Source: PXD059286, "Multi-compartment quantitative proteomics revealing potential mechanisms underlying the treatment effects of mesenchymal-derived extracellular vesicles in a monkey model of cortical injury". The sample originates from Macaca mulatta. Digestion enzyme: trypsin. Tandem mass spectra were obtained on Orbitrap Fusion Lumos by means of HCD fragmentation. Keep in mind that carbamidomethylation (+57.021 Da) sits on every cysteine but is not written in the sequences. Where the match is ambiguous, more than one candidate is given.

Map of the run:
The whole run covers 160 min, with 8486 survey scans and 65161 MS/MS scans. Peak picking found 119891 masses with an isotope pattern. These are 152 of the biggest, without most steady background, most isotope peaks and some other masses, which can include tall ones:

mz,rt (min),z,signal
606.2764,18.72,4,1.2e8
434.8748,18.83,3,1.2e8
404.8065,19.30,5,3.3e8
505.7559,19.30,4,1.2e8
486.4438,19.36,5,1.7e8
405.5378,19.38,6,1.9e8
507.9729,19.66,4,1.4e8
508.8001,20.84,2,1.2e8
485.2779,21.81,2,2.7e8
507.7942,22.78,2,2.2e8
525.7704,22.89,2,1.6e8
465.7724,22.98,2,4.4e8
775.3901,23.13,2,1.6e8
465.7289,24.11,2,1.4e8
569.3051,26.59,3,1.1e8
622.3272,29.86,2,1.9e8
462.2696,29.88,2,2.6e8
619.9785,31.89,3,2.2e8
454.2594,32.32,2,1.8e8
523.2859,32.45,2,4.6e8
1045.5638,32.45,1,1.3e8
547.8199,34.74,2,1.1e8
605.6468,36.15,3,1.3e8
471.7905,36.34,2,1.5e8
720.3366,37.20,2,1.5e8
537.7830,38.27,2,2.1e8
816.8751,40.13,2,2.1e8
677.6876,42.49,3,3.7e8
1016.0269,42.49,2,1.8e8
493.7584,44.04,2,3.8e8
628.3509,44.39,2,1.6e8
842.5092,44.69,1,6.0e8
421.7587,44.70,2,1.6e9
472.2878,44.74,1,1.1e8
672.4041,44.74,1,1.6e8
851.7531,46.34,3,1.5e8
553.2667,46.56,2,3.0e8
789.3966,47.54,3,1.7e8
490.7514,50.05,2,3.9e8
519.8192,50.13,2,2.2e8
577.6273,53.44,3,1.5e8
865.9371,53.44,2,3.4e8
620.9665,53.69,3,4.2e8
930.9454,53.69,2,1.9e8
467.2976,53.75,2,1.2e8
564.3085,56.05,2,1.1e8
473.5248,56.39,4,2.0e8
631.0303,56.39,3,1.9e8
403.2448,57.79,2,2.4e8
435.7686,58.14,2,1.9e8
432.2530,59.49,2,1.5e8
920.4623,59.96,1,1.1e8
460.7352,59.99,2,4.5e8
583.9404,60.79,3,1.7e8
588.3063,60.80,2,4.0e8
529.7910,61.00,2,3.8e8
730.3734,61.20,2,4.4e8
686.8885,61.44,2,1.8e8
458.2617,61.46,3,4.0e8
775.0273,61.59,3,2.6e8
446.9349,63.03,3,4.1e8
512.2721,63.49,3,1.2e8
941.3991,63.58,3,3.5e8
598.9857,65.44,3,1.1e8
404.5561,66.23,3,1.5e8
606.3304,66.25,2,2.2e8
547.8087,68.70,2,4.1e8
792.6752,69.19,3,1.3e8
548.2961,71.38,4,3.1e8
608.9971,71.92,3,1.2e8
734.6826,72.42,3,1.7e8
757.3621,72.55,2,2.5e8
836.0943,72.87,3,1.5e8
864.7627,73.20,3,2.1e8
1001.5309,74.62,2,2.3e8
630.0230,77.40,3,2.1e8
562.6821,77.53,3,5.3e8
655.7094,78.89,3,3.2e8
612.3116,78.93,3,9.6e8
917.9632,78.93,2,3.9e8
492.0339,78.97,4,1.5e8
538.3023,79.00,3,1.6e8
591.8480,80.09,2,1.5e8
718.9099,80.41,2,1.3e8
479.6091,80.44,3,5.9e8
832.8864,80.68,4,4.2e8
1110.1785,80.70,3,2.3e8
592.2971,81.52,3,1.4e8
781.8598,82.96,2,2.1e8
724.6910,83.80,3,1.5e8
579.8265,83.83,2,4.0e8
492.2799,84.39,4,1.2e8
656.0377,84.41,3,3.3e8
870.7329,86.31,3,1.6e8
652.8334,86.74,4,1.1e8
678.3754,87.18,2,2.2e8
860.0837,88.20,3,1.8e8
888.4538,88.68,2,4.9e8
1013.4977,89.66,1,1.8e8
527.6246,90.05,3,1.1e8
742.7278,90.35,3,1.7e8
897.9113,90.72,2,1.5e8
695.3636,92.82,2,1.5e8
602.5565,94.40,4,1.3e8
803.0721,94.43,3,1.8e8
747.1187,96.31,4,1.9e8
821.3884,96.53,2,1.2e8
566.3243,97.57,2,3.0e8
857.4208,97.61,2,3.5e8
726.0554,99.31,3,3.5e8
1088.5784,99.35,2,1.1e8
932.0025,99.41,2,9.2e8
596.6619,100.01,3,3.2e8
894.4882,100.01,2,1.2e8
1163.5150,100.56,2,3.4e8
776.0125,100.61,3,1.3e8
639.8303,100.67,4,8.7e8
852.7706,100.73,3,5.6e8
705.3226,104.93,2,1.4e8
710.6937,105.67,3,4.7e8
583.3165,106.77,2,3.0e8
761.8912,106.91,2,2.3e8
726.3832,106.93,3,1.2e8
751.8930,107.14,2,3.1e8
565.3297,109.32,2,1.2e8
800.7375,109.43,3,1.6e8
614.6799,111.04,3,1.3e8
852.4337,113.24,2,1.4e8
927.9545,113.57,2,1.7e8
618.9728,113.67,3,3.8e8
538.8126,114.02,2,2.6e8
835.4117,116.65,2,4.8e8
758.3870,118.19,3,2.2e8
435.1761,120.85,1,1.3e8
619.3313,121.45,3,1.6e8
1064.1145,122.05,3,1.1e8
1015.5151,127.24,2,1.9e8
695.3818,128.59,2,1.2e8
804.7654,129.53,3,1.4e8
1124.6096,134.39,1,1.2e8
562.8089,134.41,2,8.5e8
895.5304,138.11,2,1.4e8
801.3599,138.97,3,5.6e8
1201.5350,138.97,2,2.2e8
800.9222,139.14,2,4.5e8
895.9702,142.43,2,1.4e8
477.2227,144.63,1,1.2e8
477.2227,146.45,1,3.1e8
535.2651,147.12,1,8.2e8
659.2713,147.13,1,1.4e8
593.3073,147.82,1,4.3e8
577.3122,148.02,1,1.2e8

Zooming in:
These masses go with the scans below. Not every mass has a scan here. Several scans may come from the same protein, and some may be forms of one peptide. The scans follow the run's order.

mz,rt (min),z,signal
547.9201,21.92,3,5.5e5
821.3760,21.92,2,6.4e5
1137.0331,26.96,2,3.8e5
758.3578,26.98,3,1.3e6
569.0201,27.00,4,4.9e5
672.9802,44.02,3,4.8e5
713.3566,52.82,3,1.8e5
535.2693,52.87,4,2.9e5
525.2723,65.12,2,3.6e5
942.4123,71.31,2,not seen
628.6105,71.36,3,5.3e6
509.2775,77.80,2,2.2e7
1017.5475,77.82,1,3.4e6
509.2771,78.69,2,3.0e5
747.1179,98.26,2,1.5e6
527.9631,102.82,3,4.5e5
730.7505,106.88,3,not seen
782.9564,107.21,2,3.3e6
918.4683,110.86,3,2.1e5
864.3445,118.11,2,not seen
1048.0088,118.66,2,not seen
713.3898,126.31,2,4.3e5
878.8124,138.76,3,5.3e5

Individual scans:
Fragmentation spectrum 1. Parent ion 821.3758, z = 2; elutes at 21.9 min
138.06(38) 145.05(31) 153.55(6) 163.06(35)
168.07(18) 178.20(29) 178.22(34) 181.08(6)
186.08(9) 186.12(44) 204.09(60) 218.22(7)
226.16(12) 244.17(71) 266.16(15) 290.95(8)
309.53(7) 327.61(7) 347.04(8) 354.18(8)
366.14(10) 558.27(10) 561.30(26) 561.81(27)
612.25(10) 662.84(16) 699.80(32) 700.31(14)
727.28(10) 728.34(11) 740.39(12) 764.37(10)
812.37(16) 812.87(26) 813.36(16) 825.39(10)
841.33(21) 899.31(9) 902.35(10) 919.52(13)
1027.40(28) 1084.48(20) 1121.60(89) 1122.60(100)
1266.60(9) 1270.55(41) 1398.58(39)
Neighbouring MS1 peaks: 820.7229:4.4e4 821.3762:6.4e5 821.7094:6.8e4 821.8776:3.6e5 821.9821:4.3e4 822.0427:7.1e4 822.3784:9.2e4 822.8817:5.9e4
Call: DAGKWNDDACHKPK
Assignment confidence: very likely
Peak labels:
138.06(38)[?] 145.05(31)[?] 153.55(6)[?] 163.06(35)[?]
168.07(18)[?] 178.20(29)[?] 178.22(34)[?] 181.08(6)[?]
186.08(9)[?] 186.12(44)[?] 204.09(60)[?] 218.22(7)[?]
226.16(12)[y2-H2O] 244.17(71)[y2] 266.16(15)[?] 290.95(8)[?]
309.53(7)[?] 327.61(7)[?] 347.04(8)[?] 354.18(8)[b4-H2O]
366.14(10)[?] 558.27(10)[b5] 561.30(26)[?] 561.81(27)[?]
612.25(10)[?] 662.84(16)[?] 699.80(32)[b12++] 700.31(14)[?]
727.28(10)[?] 728.34(11)[y12++] 740.39(12)[y6] 764.37(10)[?]
812.37(16)[precursor-H2O++] 812.87(26)[precursor-H2O++ iso1] 813.36(16)[?] 825.39(10)[?]
841.33(21)[?] 899.31(9)[?] 902.35(10)[b8] 919.52(13)[?]
1027.40(28)[?] 1084.48(20)[y9] 1121.60(89)[?] 1122.60(100)[?]
1266.60(9)[?] 1270.55(41)[?] 1398.58(39)[b12]

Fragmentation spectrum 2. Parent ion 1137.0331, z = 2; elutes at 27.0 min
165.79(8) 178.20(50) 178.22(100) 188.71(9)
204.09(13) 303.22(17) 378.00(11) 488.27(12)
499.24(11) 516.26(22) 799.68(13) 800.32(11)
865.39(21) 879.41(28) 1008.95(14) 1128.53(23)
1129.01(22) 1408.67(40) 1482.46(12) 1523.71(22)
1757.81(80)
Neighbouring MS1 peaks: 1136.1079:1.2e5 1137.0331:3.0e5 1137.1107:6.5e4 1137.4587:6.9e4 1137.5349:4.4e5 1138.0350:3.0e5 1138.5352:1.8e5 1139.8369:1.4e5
Call: KQCVPHDQCACGVLTSEKR
Assignment confidence: very likely
Peak labels:
165.79(8)[?] 178.20(50)[?] 178.22(100)[?] 188.71(9)[?]
204.09(13)[?] 303.22(17)[y2] 378.00(11)[?] 488.27(12)[a4]
499.24(11)[b4-NH3] 516.26(22)[b4] 799.68(13)[?] 800.32(11)[?]
865.39(21)[b7] 879.41(28)[y15++] 1008.95(14)[y17++] 1128.53(23)[precursor-NH3++]
1129.01(22)[?] 1408.67(40)[y12] 1482.46(12)[?] 1523.71(22)[y13]
1757.81(80)[y15]

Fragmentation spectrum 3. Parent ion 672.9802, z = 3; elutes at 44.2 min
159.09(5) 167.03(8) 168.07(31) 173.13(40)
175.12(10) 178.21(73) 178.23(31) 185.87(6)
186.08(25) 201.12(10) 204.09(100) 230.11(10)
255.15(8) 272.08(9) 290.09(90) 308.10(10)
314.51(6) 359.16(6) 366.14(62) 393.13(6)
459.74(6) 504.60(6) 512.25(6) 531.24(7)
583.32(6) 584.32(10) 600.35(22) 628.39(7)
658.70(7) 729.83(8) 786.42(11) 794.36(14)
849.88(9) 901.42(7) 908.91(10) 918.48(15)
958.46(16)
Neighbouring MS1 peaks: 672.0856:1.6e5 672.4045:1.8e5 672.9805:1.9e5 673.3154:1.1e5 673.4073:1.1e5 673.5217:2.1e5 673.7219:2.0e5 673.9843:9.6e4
Call: SLTQEAENWGDGEPNNKK
Assignment confidence: very likely
Peak labels:
159.09(5)[imm. W] 167.03(8)[?] 168.07(31)[?] 173.13(40)[a2]
175.12(10)[?] 178.21(73)[?] 178.23(31)[?] 185.87(6)[?]
186.08(25)[?] 201.12(10)[b2] 204.09(100)[?] 230.11(10)[?]
255.15(8)[?] 272.08(9)[?] 290.09(90)[?] 308.10(10)[?]
314.51(6)[?] 359.16(6)[?] 366.14(62)[?] 393.13(6)[?]
459.74(6)[?] 504.60(6)[?] 512.25(6)[?] 531.24(7)[?]
583.32(6)[y5-NH3] 584.32(10)[?] 600.35(22)[y5] 628.39(7)[?]
658.70(7)[?] 729.83(8)[y13++] 786.42(11)[?] 794.36(14)[y14++]
849.88(9)[y15-NH3++] 901.42(7)[?] 908.91(10)[y16++] 918.48(15)[?]
958.46(16)[y9]

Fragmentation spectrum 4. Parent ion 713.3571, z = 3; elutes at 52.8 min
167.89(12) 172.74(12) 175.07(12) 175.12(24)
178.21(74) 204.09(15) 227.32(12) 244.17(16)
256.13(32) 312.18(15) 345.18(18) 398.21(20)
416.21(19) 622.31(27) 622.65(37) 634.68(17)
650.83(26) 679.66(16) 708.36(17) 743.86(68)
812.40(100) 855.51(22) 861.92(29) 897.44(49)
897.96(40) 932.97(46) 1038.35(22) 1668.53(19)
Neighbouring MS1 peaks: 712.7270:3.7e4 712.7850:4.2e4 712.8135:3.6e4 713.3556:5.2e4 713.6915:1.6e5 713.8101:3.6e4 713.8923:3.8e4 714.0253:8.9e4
Call: SSVAAVHWMEGSVVTREHR
Assignment confidence: near certain
Peak labels:
167.89(12)[?] 172.74(12)[?] 175.07(12)[b2] 175.12(24)[y1]
178.21(74)[?] 204.09(15)[?] 227.32(12)[?] 244.17(16)[?]
256.13(32)[b3-H2O] 312.18(15)[y2] 345.18(18)[b4] 398.21(20)[b5-H2O]
416.21(19)[b5] 622.31(27)[y16+++] 622.65(37)[y16+++ iso1] 634.68(17)[?]
650.83(26)[y11++] 679.66(16)[?] 708.36(17)[?] 743.86(68)[y12++]
812.40(100)[y13++] 855.51(22)[?] 861.92(29)[y14++] 897.44(49)[y15++]
897.96(40)[?] 932.97(46)[y16++] 1038.35(22)[?] 1668.53(19)[?]

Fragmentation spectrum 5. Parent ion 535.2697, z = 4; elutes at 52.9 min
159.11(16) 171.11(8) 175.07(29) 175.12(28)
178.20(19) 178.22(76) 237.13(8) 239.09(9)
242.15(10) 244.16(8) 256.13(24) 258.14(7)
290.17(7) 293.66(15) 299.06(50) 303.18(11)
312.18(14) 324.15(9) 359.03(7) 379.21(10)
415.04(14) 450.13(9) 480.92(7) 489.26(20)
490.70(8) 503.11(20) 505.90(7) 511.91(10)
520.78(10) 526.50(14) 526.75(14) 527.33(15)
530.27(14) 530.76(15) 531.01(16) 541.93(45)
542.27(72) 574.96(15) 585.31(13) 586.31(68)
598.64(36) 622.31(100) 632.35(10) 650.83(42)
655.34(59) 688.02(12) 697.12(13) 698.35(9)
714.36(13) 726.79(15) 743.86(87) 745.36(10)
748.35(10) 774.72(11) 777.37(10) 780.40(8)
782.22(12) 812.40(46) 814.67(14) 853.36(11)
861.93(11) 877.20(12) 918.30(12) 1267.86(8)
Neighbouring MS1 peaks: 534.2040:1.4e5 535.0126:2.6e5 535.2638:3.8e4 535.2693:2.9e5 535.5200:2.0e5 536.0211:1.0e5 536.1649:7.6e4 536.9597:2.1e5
Same neutral mass as scan 4, at another charge and at about the same time. Shared peaks include that scan's b2, y1, y2, y11++, y12++, y13++, y14++ and y16+++.
Call: SSVAAVHWMEGSVVTREHR
Assignment confidence: near certain
Peak labels:
159.11(16)[?] 171.11(8)[internal VA] 175.07(29)[b2] 175.12(28)[y1]
178.20(19)[?] 178.22(76)[?] 237.13(8)[internal VH] 239.09(9)[?]
242.15(10)[internal VAA] 244.16(8)[?] 256.13(24)[b3-H2O] 258.14(7)[?]
290.17(7)[?] 293.66(15)[?] 299.06(50)[?] 303.18(11)[?]
312.18(14)[y2] 324.15(9)[internal HW] 359.03(7)[?] 379.21(10)[internal AAVH]
415.04(14)[?] 450.13(9)[?] 480.92(7)[?] 489.26(20)[?]
490.70(8)[?] 503.11(20)[?] 505.90(7)[?] 511.91(10)[?]
520.78(10)[y9++] 526.50(14)[?] 526.75(14)[?] 527.33(15)[?]
530.27(14)[?] 530.76(15)[?] 531.01(16)[precursor-NH3++++] 541.93(45)[y13+++]
542.27(72)[y13+++ iso1] 574.96(15)[y14+++] 585.31(13)[y10++] 586.31(68)[?]
598.64(36)[y15+++] 622.31(100)[y16+++] 632.35(10)[?] 650.83(42)[y11++]
655.34(59)[y17+++] 688.02(12)[?] 697.12(13)[?] 698.35(9)[?]
714.36(13)[?] 726.79(15)[?] 743.86(87)[y12++] 745.36(10)[?]
748.35(10)[?] 774.72(11)[?] 777.37(10)[?] 780.40(8)[?]
782.22(12)[?] 812.40(46)[y13++] 814.67(14)[?] 853.36(11)[?]
861.93(11)[y14++] 877.20(12)[?] 918.30(12)[?] 1267.86(8)[?]

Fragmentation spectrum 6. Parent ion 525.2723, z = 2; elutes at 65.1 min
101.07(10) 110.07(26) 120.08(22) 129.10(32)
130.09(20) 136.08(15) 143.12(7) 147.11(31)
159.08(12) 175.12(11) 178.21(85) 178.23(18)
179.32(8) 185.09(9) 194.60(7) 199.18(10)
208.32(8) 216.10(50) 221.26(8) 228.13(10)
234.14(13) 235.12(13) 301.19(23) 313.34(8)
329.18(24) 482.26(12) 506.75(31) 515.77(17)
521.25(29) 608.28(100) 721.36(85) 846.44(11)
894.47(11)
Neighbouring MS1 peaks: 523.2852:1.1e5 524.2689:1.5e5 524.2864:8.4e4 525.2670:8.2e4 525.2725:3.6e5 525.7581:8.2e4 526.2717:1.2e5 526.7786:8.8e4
Call: TGGLLSGW(diox)AR
Assignment confidence: very likely
Peak labels:
101.07(10)[?] 110.07(26)[?] 120.08(22)[?] 129.10(32)[?]
130.09(20)[?] 136.08(15)[?] 143.12(7)[?] 147.11(31)[?]
159.08(12)[b2] 175.12(11)[y1] 178.21(85)[?] 178.23(18)[?]
179.32(8)[?] 185.09(9)[?] 194.60(7)[?] 199.18(10)[?]
208.32(8)[?] 216.10(50)[b3] 221.26(8)[?] 228.13(10)[internal GGL]
234.14(13)[?] 235.12(13)[?] 301.19(23)[a4] 313.34(8)[?]
329.18(24)[b4] 482.26(12)[?] 506.75(31)[?] 515.77(17)[?]
521.25(29)[y4] 608.28(100)[y5] 721.36(85)[y6] 846.44(11)[?]
894.47(11)[?]

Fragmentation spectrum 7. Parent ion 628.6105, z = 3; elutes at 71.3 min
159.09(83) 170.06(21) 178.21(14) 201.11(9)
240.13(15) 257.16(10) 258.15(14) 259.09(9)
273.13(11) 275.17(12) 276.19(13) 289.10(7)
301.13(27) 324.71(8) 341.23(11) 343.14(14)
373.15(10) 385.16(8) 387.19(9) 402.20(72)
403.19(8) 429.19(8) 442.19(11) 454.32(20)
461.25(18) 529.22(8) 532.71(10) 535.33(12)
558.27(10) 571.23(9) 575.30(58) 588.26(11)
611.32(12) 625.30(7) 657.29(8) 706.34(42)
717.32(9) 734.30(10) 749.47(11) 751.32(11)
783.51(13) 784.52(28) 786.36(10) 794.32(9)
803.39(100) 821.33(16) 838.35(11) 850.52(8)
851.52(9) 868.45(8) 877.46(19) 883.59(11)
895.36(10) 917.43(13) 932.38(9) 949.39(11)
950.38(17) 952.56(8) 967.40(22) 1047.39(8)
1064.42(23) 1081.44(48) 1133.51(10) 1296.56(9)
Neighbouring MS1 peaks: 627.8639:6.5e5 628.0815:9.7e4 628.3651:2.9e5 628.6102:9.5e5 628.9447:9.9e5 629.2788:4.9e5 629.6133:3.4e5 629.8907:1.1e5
Call: WTYHYSENPMNWQK
Assignment confidence: near certain
Peak labels:
159.09(83)[imm. W] 170.06(21)[?] 178.21(14)[?] 201.11(9)[?]
240.13(15)[?] 257.16(10)[y2-H2O] 258.15(14)[y2-NH3] 259.09(9)[?]
273.13(11)[internal YH-CO] 275.17(12)[y2] 276.19(13)[?] 289.10(7)[?]
301.13(27)[internal YH] 324.71(8)[?] 341.23(11)[?] 343.14(14)[internal NPM]
373.15(10)[?] 385.16(8)[?] 387.19(9)[?] 402.20(72)[y6++]
403.19(8)[?] 429.19(8)[internal NWQ] 442.19(11)[?] 454.32(20)[?]
461.25(18)[y3] 529.22(8)[internal PMNW] 532.71(10)[b8-NH3++] 535.33(12)[?]
558.27(10)[y4-NH3] 571.23(9)[?] 575.30(58)[y4] 588.26(11)[b4]
611.32(12)[?] 625.30(7)[?] 657.29(8)[internal PMNWQ] 706.34(42)[y5]
717.32(9)[y11++] 734.30(10)[?] 749.47(11)[?] 751.32(11)[b5]
783.51(13)[?] 784.52(28)[?] 786.36(10)[y6-NH3] 794.32(9)[?]
803.39(100)[y6] 821.33(16)[?] 838.35(11)[b6] 850.52(8)[?]
851.52(9)[?] 868.45(8)[?] 877.46(19)[?] 883.59(11)[?]
895.36(10)[?] 917.43(13)[y7] 932.38(9)[?] 949.39(11)[b7-H2O]
950.38(17)[?] 952.56(8)[?] 967.40(22)[b7] 1047.39(8)[?]
1064.42(23)[b8-NH3] 1081.44(48)[b8] 1133.51(10)[y9] 1296.56(9)[?]

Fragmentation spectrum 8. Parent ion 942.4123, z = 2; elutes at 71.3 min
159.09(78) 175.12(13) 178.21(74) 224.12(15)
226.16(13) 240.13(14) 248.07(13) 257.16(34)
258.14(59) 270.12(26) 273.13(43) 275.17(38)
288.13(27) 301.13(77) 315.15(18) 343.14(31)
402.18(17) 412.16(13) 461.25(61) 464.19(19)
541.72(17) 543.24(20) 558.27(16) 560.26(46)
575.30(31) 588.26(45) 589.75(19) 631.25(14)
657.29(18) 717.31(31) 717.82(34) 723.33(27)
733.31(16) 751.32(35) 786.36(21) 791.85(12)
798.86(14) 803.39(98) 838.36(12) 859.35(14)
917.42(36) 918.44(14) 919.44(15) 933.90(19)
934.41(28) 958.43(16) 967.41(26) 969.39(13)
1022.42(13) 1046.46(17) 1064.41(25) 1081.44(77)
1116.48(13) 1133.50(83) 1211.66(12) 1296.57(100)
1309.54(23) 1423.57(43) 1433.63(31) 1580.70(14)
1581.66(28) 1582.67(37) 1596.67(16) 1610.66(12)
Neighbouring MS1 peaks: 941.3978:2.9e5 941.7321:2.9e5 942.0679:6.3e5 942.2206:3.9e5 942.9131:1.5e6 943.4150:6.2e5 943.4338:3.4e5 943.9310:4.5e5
Same neutral mass as scan 7, at another charge and at about the same time. Recurring here: that scan's b8, y2, y3, y4, y6, y7, y9 and y11++.
Call: WTYHYSENPMNWQK
Assignment confidence: near certain
Peak labels:
159.09(78)[imm. W] 175.12(13)[?] 178.21(74)[?] 224.12(15)[?]
226.16(13)[?] 240.13(14)[?] 248.07(13)[?] 257.16(34)[y2-H2O]
258.14(59)[y2-NH3] 270.12(26)[b2-H2O] 273.13(43)[internal YH-CO] 275.17(38)[y2]
288.13(27)[b2] 301.13(77)[internal YH] 315.15(18)[internal WQ] 343.14(31)[internal NPM]
402.18(17)[internal TYH] 412.16(13)[?] 461.25(61)[y3] 464.19(19)[internal YHY]
541.72(17)[?] 543.24(20)[?] 558.27(16)[y4-NH3] 560.26(46)[a4]
575.30(31)[y4] 588.26(45)[b4] 589.75(19)[b9++] 631.25(14)[?]
657.29(18)[internal PMNWQ] 717.31(31)[y11++] 717.82(34)[y11++ iso1] 723.33(27)[a5]
733.31(16)[b5-H2O] 751.32(35)[b5] 786.36(21)[y6-NH3] 791.85(12)[?]
798.86(14)[?] 803.39(98)[y6] 838.36(12)[?] 859.35(14)[?]
917.42(36)[y7] 918.44(14)[?] 919.44(15)[?] 933.90(19)[precursor-NH3++]
934.41(28)[?] 958.43(16)[?] 967.41(26)[?] 969.39(13)[?]
1022.42(13)[?] 1046.46(17)[?] 1064.41(25)[b8-NH3] 1081.44(77)[b8]
1116.48(13)[y9-NH3] 1133.50(83)[y9] 1211.66(12)[?] 1296.57(100)[y10]
1309.54(23)[b10] 1423.57(43)[b11] 1433.63(31)[y11] 1580.70(14)[?]
1581.66(28)[?] 1582.67(37)[?] 1596.67(16)[?] 1610.66(12)[?]

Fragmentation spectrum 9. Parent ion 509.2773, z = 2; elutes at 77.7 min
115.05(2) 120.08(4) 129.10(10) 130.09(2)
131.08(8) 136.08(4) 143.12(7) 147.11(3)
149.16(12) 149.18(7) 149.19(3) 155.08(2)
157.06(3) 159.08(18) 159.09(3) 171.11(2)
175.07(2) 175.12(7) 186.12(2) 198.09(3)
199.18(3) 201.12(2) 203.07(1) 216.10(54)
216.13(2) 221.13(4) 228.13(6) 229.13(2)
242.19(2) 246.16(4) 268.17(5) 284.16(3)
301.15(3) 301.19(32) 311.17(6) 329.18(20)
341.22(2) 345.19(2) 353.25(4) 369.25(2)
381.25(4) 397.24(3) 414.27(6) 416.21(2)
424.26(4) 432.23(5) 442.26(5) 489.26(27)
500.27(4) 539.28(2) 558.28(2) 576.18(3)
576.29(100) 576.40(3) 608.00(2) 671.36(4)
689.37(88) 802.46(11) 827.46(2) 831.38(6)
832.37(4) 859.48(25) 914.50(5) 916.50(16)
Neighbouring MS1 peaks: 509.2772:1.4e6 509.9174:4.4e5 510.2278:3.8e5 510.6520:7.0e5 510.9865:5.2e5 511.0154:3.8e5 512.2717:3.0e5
Against scan 6, the neutral mass is about 31.99 Da lighter. The peaks in common include that scan's b2, b3, b4 and y1. Moved by the same mass: that scan's y4 to 489.26, y5 to 576.29, y6 to 689.37.
Call: TGGLLSGWAR
Assignment confidence: near certain
Peak labels:
115.05(2)[internal GG] 120.08(4)[?] 129.10(10)[?] 130.09(2)[?]
131.08(8)[a2] 136.08(4)[?] 143.12(7)[internal GL-CO] 147.11(3)[?]
149.16(12)[?] 149.18(7)[?] 149.19(3)[?] 155.08(2)[?]
157.06(3)[?] 159.08(18)[b2] 159.09(3)[imm. W] 171.11(2)[internal GL]
175.07(2)[?] 175.12(7)[y1] 186.12(2)[?] 198.09(3)[b3-H2O]
199.18(3)[?] 201.12(2)[internal LS] 203.07(1)[?] 216.10(54)[b3]
216.13(2)[?] 221.13(4)[?] 228.13(6)[internal GGL] 229.13(2)[y2-NH3]
242.19(2)[?] 246.16(4)[y2] 268.17(5)[?] 284.16(3)[?]
301.15(3)[?] 301.19(32)[a4] 311.17(6)[b4-H2O] 329.18(20)[b4]
341.22(2)[internal GGLL] 345.19(2)[y6++] 353.25(4)[?] 369.25(2)[?]
381.25(4)[?] 397.24(3)[?] 414.27(6)[a5] 416.21(2)[?]
424.26(4)[b5-H2O] 432.23(5)[y3] 442.26(5)[b5] 489.26(27)[y4]
500.27(4)[precursor-H2O++] 539.28(2)[?] 558.28(2)[y5-H2O] 576.18(3)[?]
576.29(100)[y5] 576.40(3)[?] 608.00(2)[?] 671.36(4)[y6-H2O]
689.37(88)[y6] 802.46(11)[y7] 827.46(2)[?] 831.38(6)[?]
832.37(4)[?] 859.48(25)[y8] 914.50(5)[?] 916.50(16)[y9]

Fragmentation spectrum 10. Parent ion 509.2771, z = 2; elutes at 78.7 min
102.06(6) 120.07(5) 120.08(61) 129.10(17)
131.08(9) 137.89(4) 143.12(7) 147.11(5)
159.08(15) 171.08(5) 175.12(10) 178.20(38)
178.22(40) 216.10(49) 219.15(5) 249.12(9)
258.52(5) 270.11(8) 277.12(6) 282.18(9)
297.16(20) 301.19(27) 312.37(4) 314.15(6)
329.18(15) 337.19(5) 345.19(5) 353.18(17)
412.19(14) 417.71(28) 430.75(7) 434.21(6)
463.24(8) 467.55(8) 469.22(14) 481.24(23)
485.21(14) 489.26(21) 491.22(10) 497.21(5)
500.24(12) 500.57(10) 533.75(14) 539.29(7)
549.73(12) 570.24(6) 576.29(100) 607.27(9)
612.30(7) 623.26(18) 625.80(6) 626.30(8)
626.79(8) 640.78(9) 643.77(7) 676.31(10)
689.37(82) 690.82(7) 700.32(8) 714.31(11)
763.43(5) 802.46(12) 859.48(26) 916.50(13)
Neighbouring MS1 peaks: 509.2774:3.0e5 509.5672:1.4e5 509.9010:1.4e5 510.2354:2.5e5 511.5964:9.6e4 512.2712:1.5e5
Same precursor as scan 9. Shared peaks include that scan's y1, y4, y5, y6, y6++, y7, y8 and y9.
Call: TGGLLSGWAR
Assignment confidence: near certain
Peak labels:
102.06(6)[?] 120.07(5)[?] 120.08(61)[?] 129.10(17)[?]
131.08(9)[a2] 137.89(4)[?] 143.12(7)[?] 147.11(5)[?]
159.08(15)[b2] 171.08(5)[?] 175.12(10)[y1] 178.20(38)[?]
178.22(40)[?] 216.10(49)[b3] 219.15(5)[?] 249.12(9)[?]
258.52(5)[?] 270.11(8)[?] 277.12(6)[?] 282.18(9)[?]
297.16(20)[?] 301.19(27)[a4] 312.37(4)[?] 314.15(6)[?]
329.18(15)[b4] 337.19(5)[?] 345.19(5)[y6++] 353.18(17)[?]
412.19(14)[?] 417.71(28)[?] 430.75(7)[?] 434.21(6)[?]
463.24(8)[?] 467.55(8)[?] 469.22(14)[?] 481.24(23)[?]
485.21(14)[?] 489.26(21)[y4] 491.22(10)[?] 497.21(5)[?]
500.24(12)[?] 500.57(10)[?] 533.75(14)[?] 539.29(7)[?]
549.73(12)[?] 570.24(6)[?] 576.29(100)[y5] 607.27(9)[?]
612.30(7)[?] 623.26(18)[?] 625.80(6)[?] 626.30(8)[?]
626.79(8)[?] 640.78(9)[?] 643.77(7)[?] 676.31(10)[?]
689.37(82)[y6] 690.82(7)[?] 700.32(8)[?] 714.31(11)[?]
763.43(5)[?] 802.46(12)[y7] 859.48(26)[y8] 916.50(13)[y9]

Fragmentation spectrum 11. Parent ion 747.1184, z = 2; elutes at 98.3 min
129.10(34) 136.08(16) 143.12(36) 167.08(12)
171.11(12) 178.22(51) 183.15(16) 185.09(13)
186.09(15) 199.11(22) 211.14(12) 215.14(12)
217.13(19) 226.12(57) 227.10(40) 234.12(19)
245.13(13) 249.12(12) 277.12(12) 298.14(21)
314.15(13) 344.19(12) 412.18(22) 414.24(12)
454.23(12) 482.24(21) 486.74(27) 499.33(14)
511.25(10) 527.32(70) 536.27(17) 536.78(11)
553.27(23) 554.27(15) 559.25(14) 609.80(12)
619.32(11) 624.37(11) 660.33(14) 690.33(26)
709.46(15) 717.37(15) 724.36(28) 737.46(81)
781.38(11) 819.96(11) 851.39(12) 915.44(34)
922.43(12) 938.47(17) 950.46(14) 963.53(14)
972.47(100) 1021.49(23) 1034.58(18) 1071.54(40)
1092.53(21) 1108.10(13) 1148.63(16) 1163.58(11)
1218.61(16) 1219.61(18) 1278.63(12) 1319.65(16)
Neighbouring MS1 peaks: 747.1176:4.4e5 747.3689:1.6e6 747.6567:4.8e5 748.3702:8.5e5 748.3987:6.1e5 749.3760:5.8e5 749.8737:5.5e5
Call: no reliable match

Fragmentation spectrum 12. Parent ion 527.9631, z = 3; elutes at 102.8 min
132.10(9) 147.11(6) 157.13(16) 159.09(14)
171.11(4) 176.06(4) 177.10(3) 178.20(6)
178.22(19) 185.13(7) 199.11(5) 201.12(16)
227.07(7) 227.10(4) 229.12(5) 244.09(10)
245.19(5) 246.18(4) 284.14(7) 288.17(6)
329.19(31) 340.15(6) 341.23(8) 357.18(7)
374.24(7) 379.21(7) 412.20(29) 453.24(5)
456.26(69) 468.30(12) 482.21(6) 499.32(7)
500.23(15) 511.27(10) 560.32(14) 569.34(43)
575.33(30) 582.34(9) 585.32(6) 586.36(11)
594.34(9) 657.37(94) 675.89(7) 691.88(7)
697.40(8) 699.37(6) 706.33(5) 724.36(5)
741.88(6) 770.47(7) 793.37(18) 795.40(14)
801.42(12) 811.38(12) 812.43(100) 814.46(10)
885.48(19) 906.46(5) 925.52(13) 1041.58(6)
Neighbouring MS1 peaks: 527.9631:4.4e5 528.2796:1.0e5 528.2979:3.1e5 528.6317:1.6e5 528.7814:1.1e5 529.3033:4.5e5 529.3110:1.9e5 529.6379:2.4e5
Call: RALDLQDLPWQVK
Assignment confidence: near certain
Peak labels:
132.10(9)[?] 147.11(6)[y1] 157.13(16)[internal AL-CO] 159.09(14)[imm. W]
171.11(4)[?] 176.06(4)[?] 177.10(3)[?] 178.20(6)[?]
178.22(19)[?] 185.13(7)[internal AL] 199.11(5)[?] 201.12(16)[internal LD-CO]
227.07(7)[?] 227.10(4)[?] 229.12(5)[internal LD] 244.09(10)[internal QD]
245.19(5)[?] 246.18(4)[y2] 284.14(7)[internal PW] 288.17(6)[?]
329.19(31)[y5++] 340.15(6)[?] 341.23(8)[b3] 357.18(7)[internal DLQ]
374.24(7)[y3] 379.21(7)[?] 412.20(29)[internal PWQ] 453.24(5)[?]
456.26(69)[b4] 468.30(12)[?] 482.21(6)[?] 499.32(7)[?]
500.23(15)[?] 511.27(10)[internal PWQV] 560.32(14)[y4] 569.34(43)[b5]
575.33(30)[?] 582.34(9)[?] 585.32(6)[?] 586.36(11)[?]
594.34(9)[?] 657.37(94)[y5] 675.89(7)[?] 691.88(7)[?]
697.40(8)[b6] 699.37(6)[?] 706.33(5)[?] 724.36(5)[?]
741.88(6)[?] 770.47(7)[y6] 793.37(18)[?] 795.40(14)[b7-NH3]
801.42(12)[?] 811.38(12)[?] 812.43(100)[b7] 814.46(10)[?]
885.48(19)[y7] 906.46(5)[?] 925.52(13)[b8] 1041.58(6)[?]

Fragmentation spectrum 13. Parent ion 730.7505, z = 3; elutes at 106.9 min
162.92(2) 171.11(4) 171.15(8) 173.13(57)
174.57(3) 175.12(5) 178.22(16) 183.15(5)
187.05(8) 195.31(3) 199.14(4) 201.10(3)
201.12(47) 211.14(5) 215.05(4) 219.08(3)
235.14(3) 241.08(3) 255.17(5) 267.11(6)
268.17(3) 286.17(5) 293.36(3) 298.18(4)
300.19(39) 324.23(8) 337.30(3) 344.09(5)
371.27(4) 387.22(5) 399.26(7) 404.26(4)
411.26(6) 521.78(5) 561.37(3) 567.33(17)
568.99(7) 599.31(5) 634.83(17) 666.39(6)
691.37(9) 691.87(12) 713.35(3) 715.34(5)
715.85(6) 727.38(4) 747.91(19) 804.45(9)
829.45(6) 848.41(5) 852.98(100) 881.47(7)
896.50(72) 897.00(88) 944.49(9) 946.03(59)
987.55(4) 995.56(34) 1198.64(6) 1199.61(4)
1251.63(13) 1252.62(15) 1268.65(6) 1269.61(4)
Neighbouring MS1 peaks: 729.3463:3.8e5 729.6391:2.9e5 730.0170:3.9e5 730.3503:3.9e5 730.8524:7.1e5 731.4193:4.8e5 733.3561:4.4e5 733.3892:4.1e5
Call: SIVVSPILIPENQRQPFPR
Assignment confidence: near certain
Peak labels:
162.92(2)[?] 171.11(4)[?] 171.15(8)[internal VV-CO] 173.13(57)[a2]
174.57(3)[?] 175.12(5)[y1] 178.22(16)[?] 183.15(5)[internal PI-CO]
187.05(8)[?] 195.31(3)[?] 199.14(4)[internal VV] 201.10(3)[?]
201.12(47)[b2] 211.14(5)[internal PI] 215.05(4)[?] 219.08(3)[?]
235.14(3)[?] 241.08(3)[?] 255.17(5)[?] 267.11(6)[?]
268.17(3)[internal VVS-H2O] 286.17(5)[internal VVS] 293.36(3)[?] 298.18(4)[internal SPI]
300.19(39)[b3] 324.23(8)[internal PIL] 337.30(3)[?] 344.09(5)[?]
371.27(4)[a4] 387.22(5)[?] 399.26(7)[b4] 404.26(4)[?]
411.26(6)[internal SPIL] 521.78(5)[y8++] 561.37(3)[?] 567.33(17)[?]
568.99(7)[?] 599.31(5)[?] 634.83(17)[y10++] 666.39(6)[?]
691.37(9)[y11++] 691.87(12)[y11++ iso1] 713.35(3)[?] 715.34(5)[?]
715.85(6)[?] 727.38(4)[?] 747.91(19)[y12++] 804.45(9)[y13++]
829.45(6)[?] 848.41(5)[?] 852.98(100)[y14++] 881.47(7)[?]
896.50(72)[y15++] 897.00(88)[y15++ iso1] 944.49(9)[?] 946.03(59)[y16++]
987.55(4)[?] 995.56(34)[y17++] 1198.64(6)[?] 1199.61(4)[?]
1251.63(13)[y10-NH3] 1252.62(15)[y10-NH3 iso1] 1268.65(6)[y10] 1269.61(4)[?]

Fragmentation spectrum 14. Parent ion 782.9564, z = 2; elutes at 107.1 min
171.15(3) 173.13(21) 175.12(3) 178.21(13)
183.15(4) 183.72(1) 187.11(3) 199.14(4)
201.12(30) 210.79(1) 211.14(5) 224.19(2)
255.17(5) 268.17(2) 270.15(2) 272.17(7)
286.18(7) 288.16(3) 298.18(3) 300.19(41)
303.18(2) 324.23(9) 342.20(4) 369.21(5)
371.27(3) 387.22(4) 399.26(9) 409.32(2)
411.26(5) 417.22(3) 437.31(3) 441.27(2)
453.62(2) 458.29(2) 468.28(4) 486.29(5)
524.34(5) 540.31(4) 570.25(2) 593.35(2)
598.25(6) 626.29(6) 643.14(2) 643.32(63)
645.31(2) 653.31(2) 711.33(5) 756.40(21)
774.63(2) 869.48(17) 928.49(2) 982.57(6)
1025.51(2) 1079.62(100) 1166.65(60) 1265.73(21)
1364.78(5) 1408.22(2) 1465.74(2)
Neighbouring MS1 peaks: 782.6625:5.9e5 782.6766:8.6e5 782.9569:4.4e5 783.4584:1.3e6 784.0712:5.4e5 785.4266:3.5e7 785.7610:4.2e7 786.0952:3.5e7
Against scan 13, this peptide measures about 625.33 Da lighter. The peaks in common include scan 13's b2, b3, b4 and y1. Moved by the same mass, divided by the ion's charge: that scan's y10 to 643.32 (y5 here), y14++ to 540.31 (y9++ here).
Call: SIVVSPILIPENQR
Assignment confidence: near certain
Peak labels:
171.15(3)[internal VV-CO] 173.13(21)[a2] 175.12(3)[y1] 178.21(13)[?]
183.15(4)[internal PI-CO] 183.72(1)[?] 187.11(3)[internal VS] 199.14(4)[internal VV]
201.12(30)[b2] 210.79(1)[?] 211.14(5)[internal PI] 224.19(2)[?]
255.17(5)[?] 268.17(2)[internal VVS-H2O] 270.15(2)[?] 272.17(7)[?]
286.18(7)[internal VVS] 288.16(3)[?] 298.18(3)[internal SPI] 300.19(41)[b3]
303.18(2)[y2] 324.23(9)[internal PIL] 342.20(4)[?] 369.21(5)[?]
371.27(3)[a4] 387.22(4)[?] 399.26(9)[b4] 409.32(2)[?]
411.26(5)[internal SPIL] 417.22(3)[y3] 437.31(3)[internal PILI] 441.27(2)[?]
453.62(2)[?] 458.29(2)[a5] 468.28(4)[b5-H2O] 486.29(5)[b5]
524.34(5)[?] 540.31(4)[y9++] 570.25(2)[?] 593.35(2)[?]
598.25(6)[?] 626.29(6)[y5-NH3] 643.14(2)[?] 643.32(63)[y5]
645.31(2)[?] 653.31(2)[?] 711.33(5)[?] 756.40(21)[y6]
774.63(2)[?] 869.48(17)[y7] 928.49(2)[?] 982.57(6)[y8]
1025.51(2)[?] 1079.62(100)[y9] 1166.65(60)[y10] 1265.73(21)[y11]
1364.78(5)[y12] 1408.22(2)[?] 1465.74(2)[?]

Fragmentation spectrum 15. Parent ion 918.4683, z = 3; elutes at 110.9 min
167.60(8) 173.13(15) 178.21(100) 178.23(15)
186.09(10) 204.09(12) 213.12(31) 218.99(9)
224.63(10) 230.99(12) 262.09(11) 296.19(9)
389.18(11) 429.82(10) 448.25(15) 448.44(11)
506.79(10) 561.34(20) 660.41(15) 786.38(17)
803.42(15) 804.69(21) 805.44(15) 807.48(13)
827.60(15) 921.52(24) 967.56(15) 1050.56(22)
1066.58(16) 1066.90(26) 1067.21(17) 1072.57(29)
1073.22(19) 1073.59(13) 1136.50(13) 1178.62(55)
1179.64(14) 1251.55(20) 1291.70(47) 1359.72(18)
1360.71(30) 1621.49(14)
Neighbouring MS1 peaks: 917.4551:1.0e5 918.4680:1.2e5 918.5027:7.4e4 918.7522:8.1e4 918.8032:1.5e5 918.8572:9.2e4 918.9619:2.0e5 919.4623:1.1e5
Call: LTNAEGKDFCGGVIIQENFVLTTAR
Assignment confidence: very likely
Peak labels:
167.60(8)[?] 173.13(15)[?] 178.21(100)[?] 178.23(15)[?]
186.09(10)[?] 204.09(12)[?] 213.12(31)[?] 218.99(9)[?]
224.63(10)[?] 230.99(12)[?] 262.09(11)[?] 296.19(9)[?]
389.18(11)[?] 429.82(10)[?] 448.25(15)[y4] 448.44(11)[?]
506.79(10)[?] 561.34(20)[y5] 660.41(15)[y6] 786.38(17)[?]
803.42(15)[?] 804.69(21)[?] 805.44(15)[?] 807.48(13)[y7]
827.60(15)[?] 921.52(24)[y8] 967.56(15)[?] 1050.56(22)[y9]
1066.58(16)[?] 1066.90(26)[?] 1067.21(17)[?] 1072.57(29)[?]
1073.22(19)[?] 1073.59(13)[?] 1136.50(13)[?] 1178.62(55)[y10]
1179.64(14)[?] 1251.55(20)[?] 1291.70(47)[y11] 1359.72(18)[?]
1360.71(30)[?] 1621.49(14)[?]

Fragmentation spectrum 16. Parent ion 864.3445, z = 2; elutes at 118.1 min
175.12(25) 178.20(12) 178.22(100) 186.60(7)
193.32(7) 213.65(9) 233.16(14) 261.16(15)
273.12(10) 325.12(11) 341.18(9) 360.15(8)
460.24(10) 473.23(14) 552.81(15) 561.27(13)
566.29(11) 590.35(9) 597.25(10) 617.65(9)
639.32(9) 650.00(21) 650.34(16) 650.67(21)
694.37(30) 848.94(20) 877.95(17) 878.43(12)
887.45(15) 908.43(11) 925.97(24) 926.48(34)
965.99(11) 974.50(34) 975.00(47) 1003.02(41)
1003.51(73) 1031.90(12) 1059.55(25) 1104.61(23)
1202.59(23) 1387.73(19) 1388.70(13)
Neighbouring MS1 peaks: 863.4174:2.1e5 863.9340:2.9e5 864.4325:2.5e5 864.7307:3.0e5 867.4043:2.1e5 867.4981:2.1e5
Call: no reliable match

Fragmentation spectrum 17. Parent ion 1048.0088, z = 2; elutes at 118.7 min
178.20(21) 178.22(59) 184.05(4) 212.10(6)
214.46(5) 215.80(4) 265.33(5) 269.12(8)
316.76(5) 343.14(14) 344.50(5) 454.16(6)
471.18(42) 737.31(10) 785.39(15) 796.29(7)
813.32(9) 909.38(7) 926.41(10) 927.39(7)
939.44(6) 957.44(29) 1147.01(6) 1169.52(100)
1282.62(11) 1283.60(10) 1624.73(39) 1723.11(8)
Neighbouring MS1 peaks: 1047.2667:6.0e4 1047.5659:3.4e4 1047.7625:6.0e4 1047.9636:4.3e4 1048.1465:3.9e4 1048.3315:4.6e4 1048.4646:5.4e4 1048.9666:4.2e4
Call: no peptide assigned

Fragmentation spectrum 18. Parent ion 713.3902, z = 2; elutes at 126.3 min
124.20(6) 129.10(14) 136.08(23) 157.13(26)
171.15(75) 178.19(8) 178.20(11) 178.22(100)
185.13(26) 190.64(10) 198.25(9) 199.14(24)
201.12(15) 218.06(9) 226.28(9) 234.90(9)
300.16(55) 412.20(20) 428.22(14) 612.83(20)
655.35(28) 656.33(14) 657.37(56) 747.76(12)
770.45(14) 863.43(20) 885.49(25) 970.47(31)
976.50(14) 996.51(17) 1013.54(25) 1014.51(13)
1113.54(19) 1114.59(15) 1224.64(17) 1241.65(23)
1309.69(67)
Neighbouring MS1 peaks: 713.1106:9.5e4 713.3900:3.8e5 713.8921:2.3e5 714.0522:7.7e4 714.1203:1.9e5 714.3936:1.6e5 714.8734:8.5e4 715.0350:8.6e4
Relative to scan 12, the neutral mass is about 156.10 Da lighter. Shared peaks include that scan's y5, y6 and y7. Shifted by that mass: that scan's b3 to 185.13 (b2 here), b4 to 300.16 (b3 here), b7 to 656.33 (b6 here).
Call: ALDLQDLPWQVK
Assignment confidence: near certain
Peak labels:
124.20(6)[?] 129.10(14)[y1-H2O] 136.08(23)[?] 157.13(26)[a2]
171.15(75)[?] 178.19(8)[?] 178.20(11)[?] 178.22(100)[?]
185.13(26)[b2] 190.64(10)[?] 198.25(9)[?] 199.14(24)[?]
201.12(15)[?] 218.06(9)[?] 226.28(9)[?] 234.90(9)[?]
300.16(55)[b3] 412.20(20)[internal PWQ] 428.22(14)[?] 612.83(20)[?]
655.35(28)[?] 656.33(14)[b6] 657.37(56)[y5] 747.76(12)[?]
770.45(14)[y6] 863.43(20)[?] 885.49(25)[y7] 970.47(31)[?]
976.50(14)[?] 996.51(17)[y8-NH3] 1013.54(25)[y8] 1014.51(13)[?]
1113.54(19)[?] 1114.59(15)[?] 1224.64(17)[y10-NH3] 1241.65(23)[y10]
1309.69(67)[?]

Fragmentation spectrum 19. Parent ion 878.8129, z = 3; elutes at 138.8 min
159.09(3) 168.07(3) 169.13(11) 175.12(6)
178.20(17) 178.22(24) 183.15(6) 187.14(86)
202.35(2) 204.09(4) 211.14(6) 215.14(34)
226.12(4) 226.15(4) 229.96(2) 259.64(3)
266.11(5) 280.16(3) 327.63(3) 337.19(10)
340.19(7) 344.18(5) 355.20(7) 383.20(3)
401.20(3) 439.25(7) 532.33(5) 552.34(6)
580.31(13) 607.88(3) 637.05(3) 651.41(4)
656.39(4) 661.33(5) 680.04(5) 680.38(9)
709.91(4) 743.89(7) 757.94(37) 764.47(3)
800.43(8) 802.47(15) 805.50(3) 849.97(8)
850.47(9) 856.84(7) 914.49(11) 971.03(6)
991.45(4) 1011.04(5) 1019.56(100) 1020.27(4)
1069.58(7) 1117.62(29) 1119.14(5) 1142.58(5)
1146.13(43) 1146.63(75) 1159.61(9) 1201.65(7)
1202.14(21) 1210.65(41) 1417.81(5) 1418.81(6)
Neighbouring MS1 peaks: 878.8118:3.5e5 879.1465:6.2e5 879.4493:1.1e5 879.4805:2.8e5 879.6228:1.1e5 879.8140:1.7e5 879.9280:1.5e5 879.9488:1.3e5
Call: TLEGPVPLEVIVIDQNDNRPIFR
Assignment confidence: near certain
Peak labels:
159.09(3)[?] 168.07(3)[?] 169.13(11)[?] 175.12(6)[y1]
178.20(17)[?] 178.22(24)[?] 183.15(6)[internal PL-CO] 187.14(86)[a2]
202.35(2)[?] 204.09(4)[?] 211.14(6)[internal PL] 215.14(34)[b2]
226.12(4)[?] 226.15(4)[?] 229.96(2)[?] 259.64(3)[?]
266.11(5)[?] 280.16(3)[?] 327.63(3)[?] 337.19(10)[?]
340.19(7)[internal PLE] 344.18(5)[b3] 355.20(7)[?] 383.20(3)[b4-H2O]
401.20(3)[b4] 439.25(7)[internal VPLE] 532.33(5)[y4] 552.34(6)[internal PLEVI]
580.31(13)[y9++] 607.88(3)[?] 637.05(3)[?] 651.41(4)[internal PLEVIV]
656.39(4)[?] 661.33(5)[?] 680.04(5)[?] 680.38(9)[?]
709.91(4)[?] 743.89(7)[y12++] 757.94(37)[?] 764.47(3)[?]
800.43(8)[y13++] 802.47(15)[y6] 805.50(3)[?] 849.97(8)[y14++]
850.47(9)[y14++ iso1] 856.84(7)[?] 914.49(11)[y15++] 971.03(6)[y16++]
991.45(4)[?] 1011.04(5)[y17-NH3++] 1019.56(100)[y17++] 1020.27(4)[?]
1069.58(7)[?] 1117.62(29)[y19++] 1119.14(5)[?] 1142.58(5)[y9-NH3]
1146.13(43)[y20++] 1146.63(75)[y20++ iso1] 1159.61(9)[y9] 1201.65(7)[y21-H2O++]
1202.14(21)[y21-NH3++] 1210.65(41)[y21++] 1417.81(5)[?] 1418.81(6)[?]

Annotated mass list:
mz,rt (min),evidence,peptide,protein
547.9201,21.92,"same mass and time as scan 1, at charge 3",DAGKWNDDACHKPK,SELL
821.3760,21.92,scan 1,DAGKWNDDACHKPK,SELL
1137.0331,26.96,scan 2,KQCVPHDQCACGVLTSEKR,Vitamin K-dependent protein Z (G7NJN3)
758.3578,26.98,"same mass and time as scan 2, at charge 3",KQCVPHDQCACGVLTSEKR,Vitamin K-dependent protein Z (G7NJN3)
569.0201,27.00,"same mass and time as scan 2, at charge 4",KQCVPHDQCACGVLTSEKR,Vitamin K-dependent protein Z (G7NJN3)
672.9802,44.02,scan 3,SLTQEAENWGDGEPNNKK,SELL
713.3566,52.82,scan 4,SSVAAVHWMEGSVVTREHR,Vitamin K-dependent protein Z (G7NJN3)
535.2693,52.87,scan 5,SSVAAVHWMEGSVVTREHR,Vitamin K-dependent protein Z (G7NJN3)
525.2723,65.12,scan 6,TGGLLSGW(diox)AR,Vitamin K-dependent protein Z (G7NJN3)
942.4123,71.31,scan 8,WTYHYSENPMNWQK,SELL
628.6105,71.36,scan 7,WTYHYSENPMNWQK,SELL
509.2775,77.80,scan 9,TGGLLSGWAR,Vitamin K-dependent protein Z (G7NJN3)
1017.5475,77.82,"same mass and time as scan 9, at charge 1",TGGLLSGWAR,Vitamin K-dependent protein Z (G7NJN3)
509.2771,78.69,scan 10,TGGLLSGWAR,Vitamin K-dependent protein Z (G7NJN3)
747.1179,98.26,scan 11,unknown,-
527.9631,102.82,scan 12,RALDLQDLPWQVK,Vitamin K-dependent protein Z (G7NJN3)
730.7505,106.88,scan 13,SIVVSPILIPENQRQPFPR,CDH13
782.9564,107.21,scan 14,SIVVSPILIPENQR,CDH13
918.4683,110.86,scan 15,LTNAEGKDFCGGVIIQENFVLTTAR,Vitamin K-dependent protein Z (G7NJN3)
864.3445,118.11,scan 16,unknown,-
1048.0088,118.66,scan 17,unknown,-
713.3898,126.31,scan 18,ALDLQDLPWQVK,Vitamin K-dependent protein Z (G7NJN3)
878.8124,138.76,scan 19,TLEGPVPLEVIVIDQNDNRPIFR,CDH13

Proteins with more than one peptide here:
- Scans 1, 3, 7 and 8: 3 peptides of L-selectin (SELL, Q95198). These scans cover residues 39-52, 106-123 and 138-151 of its 372 residues.
- Scans 2, 4, 5, 6, 9, 10, 12, 15 and 18: 6 peptides of Vitamin K-dependent protein Z (EGK_09477, G7NJN3). These scans cover residues 187-242, 320-329 and 368-386 of its 424 residues.
- Scans 13, 14 and 19: 3 peptides of Cadherin-13 (CDH13, A0A1D5QWS5). These scans cover residues 186-204 and 271-293 of its 760 residues.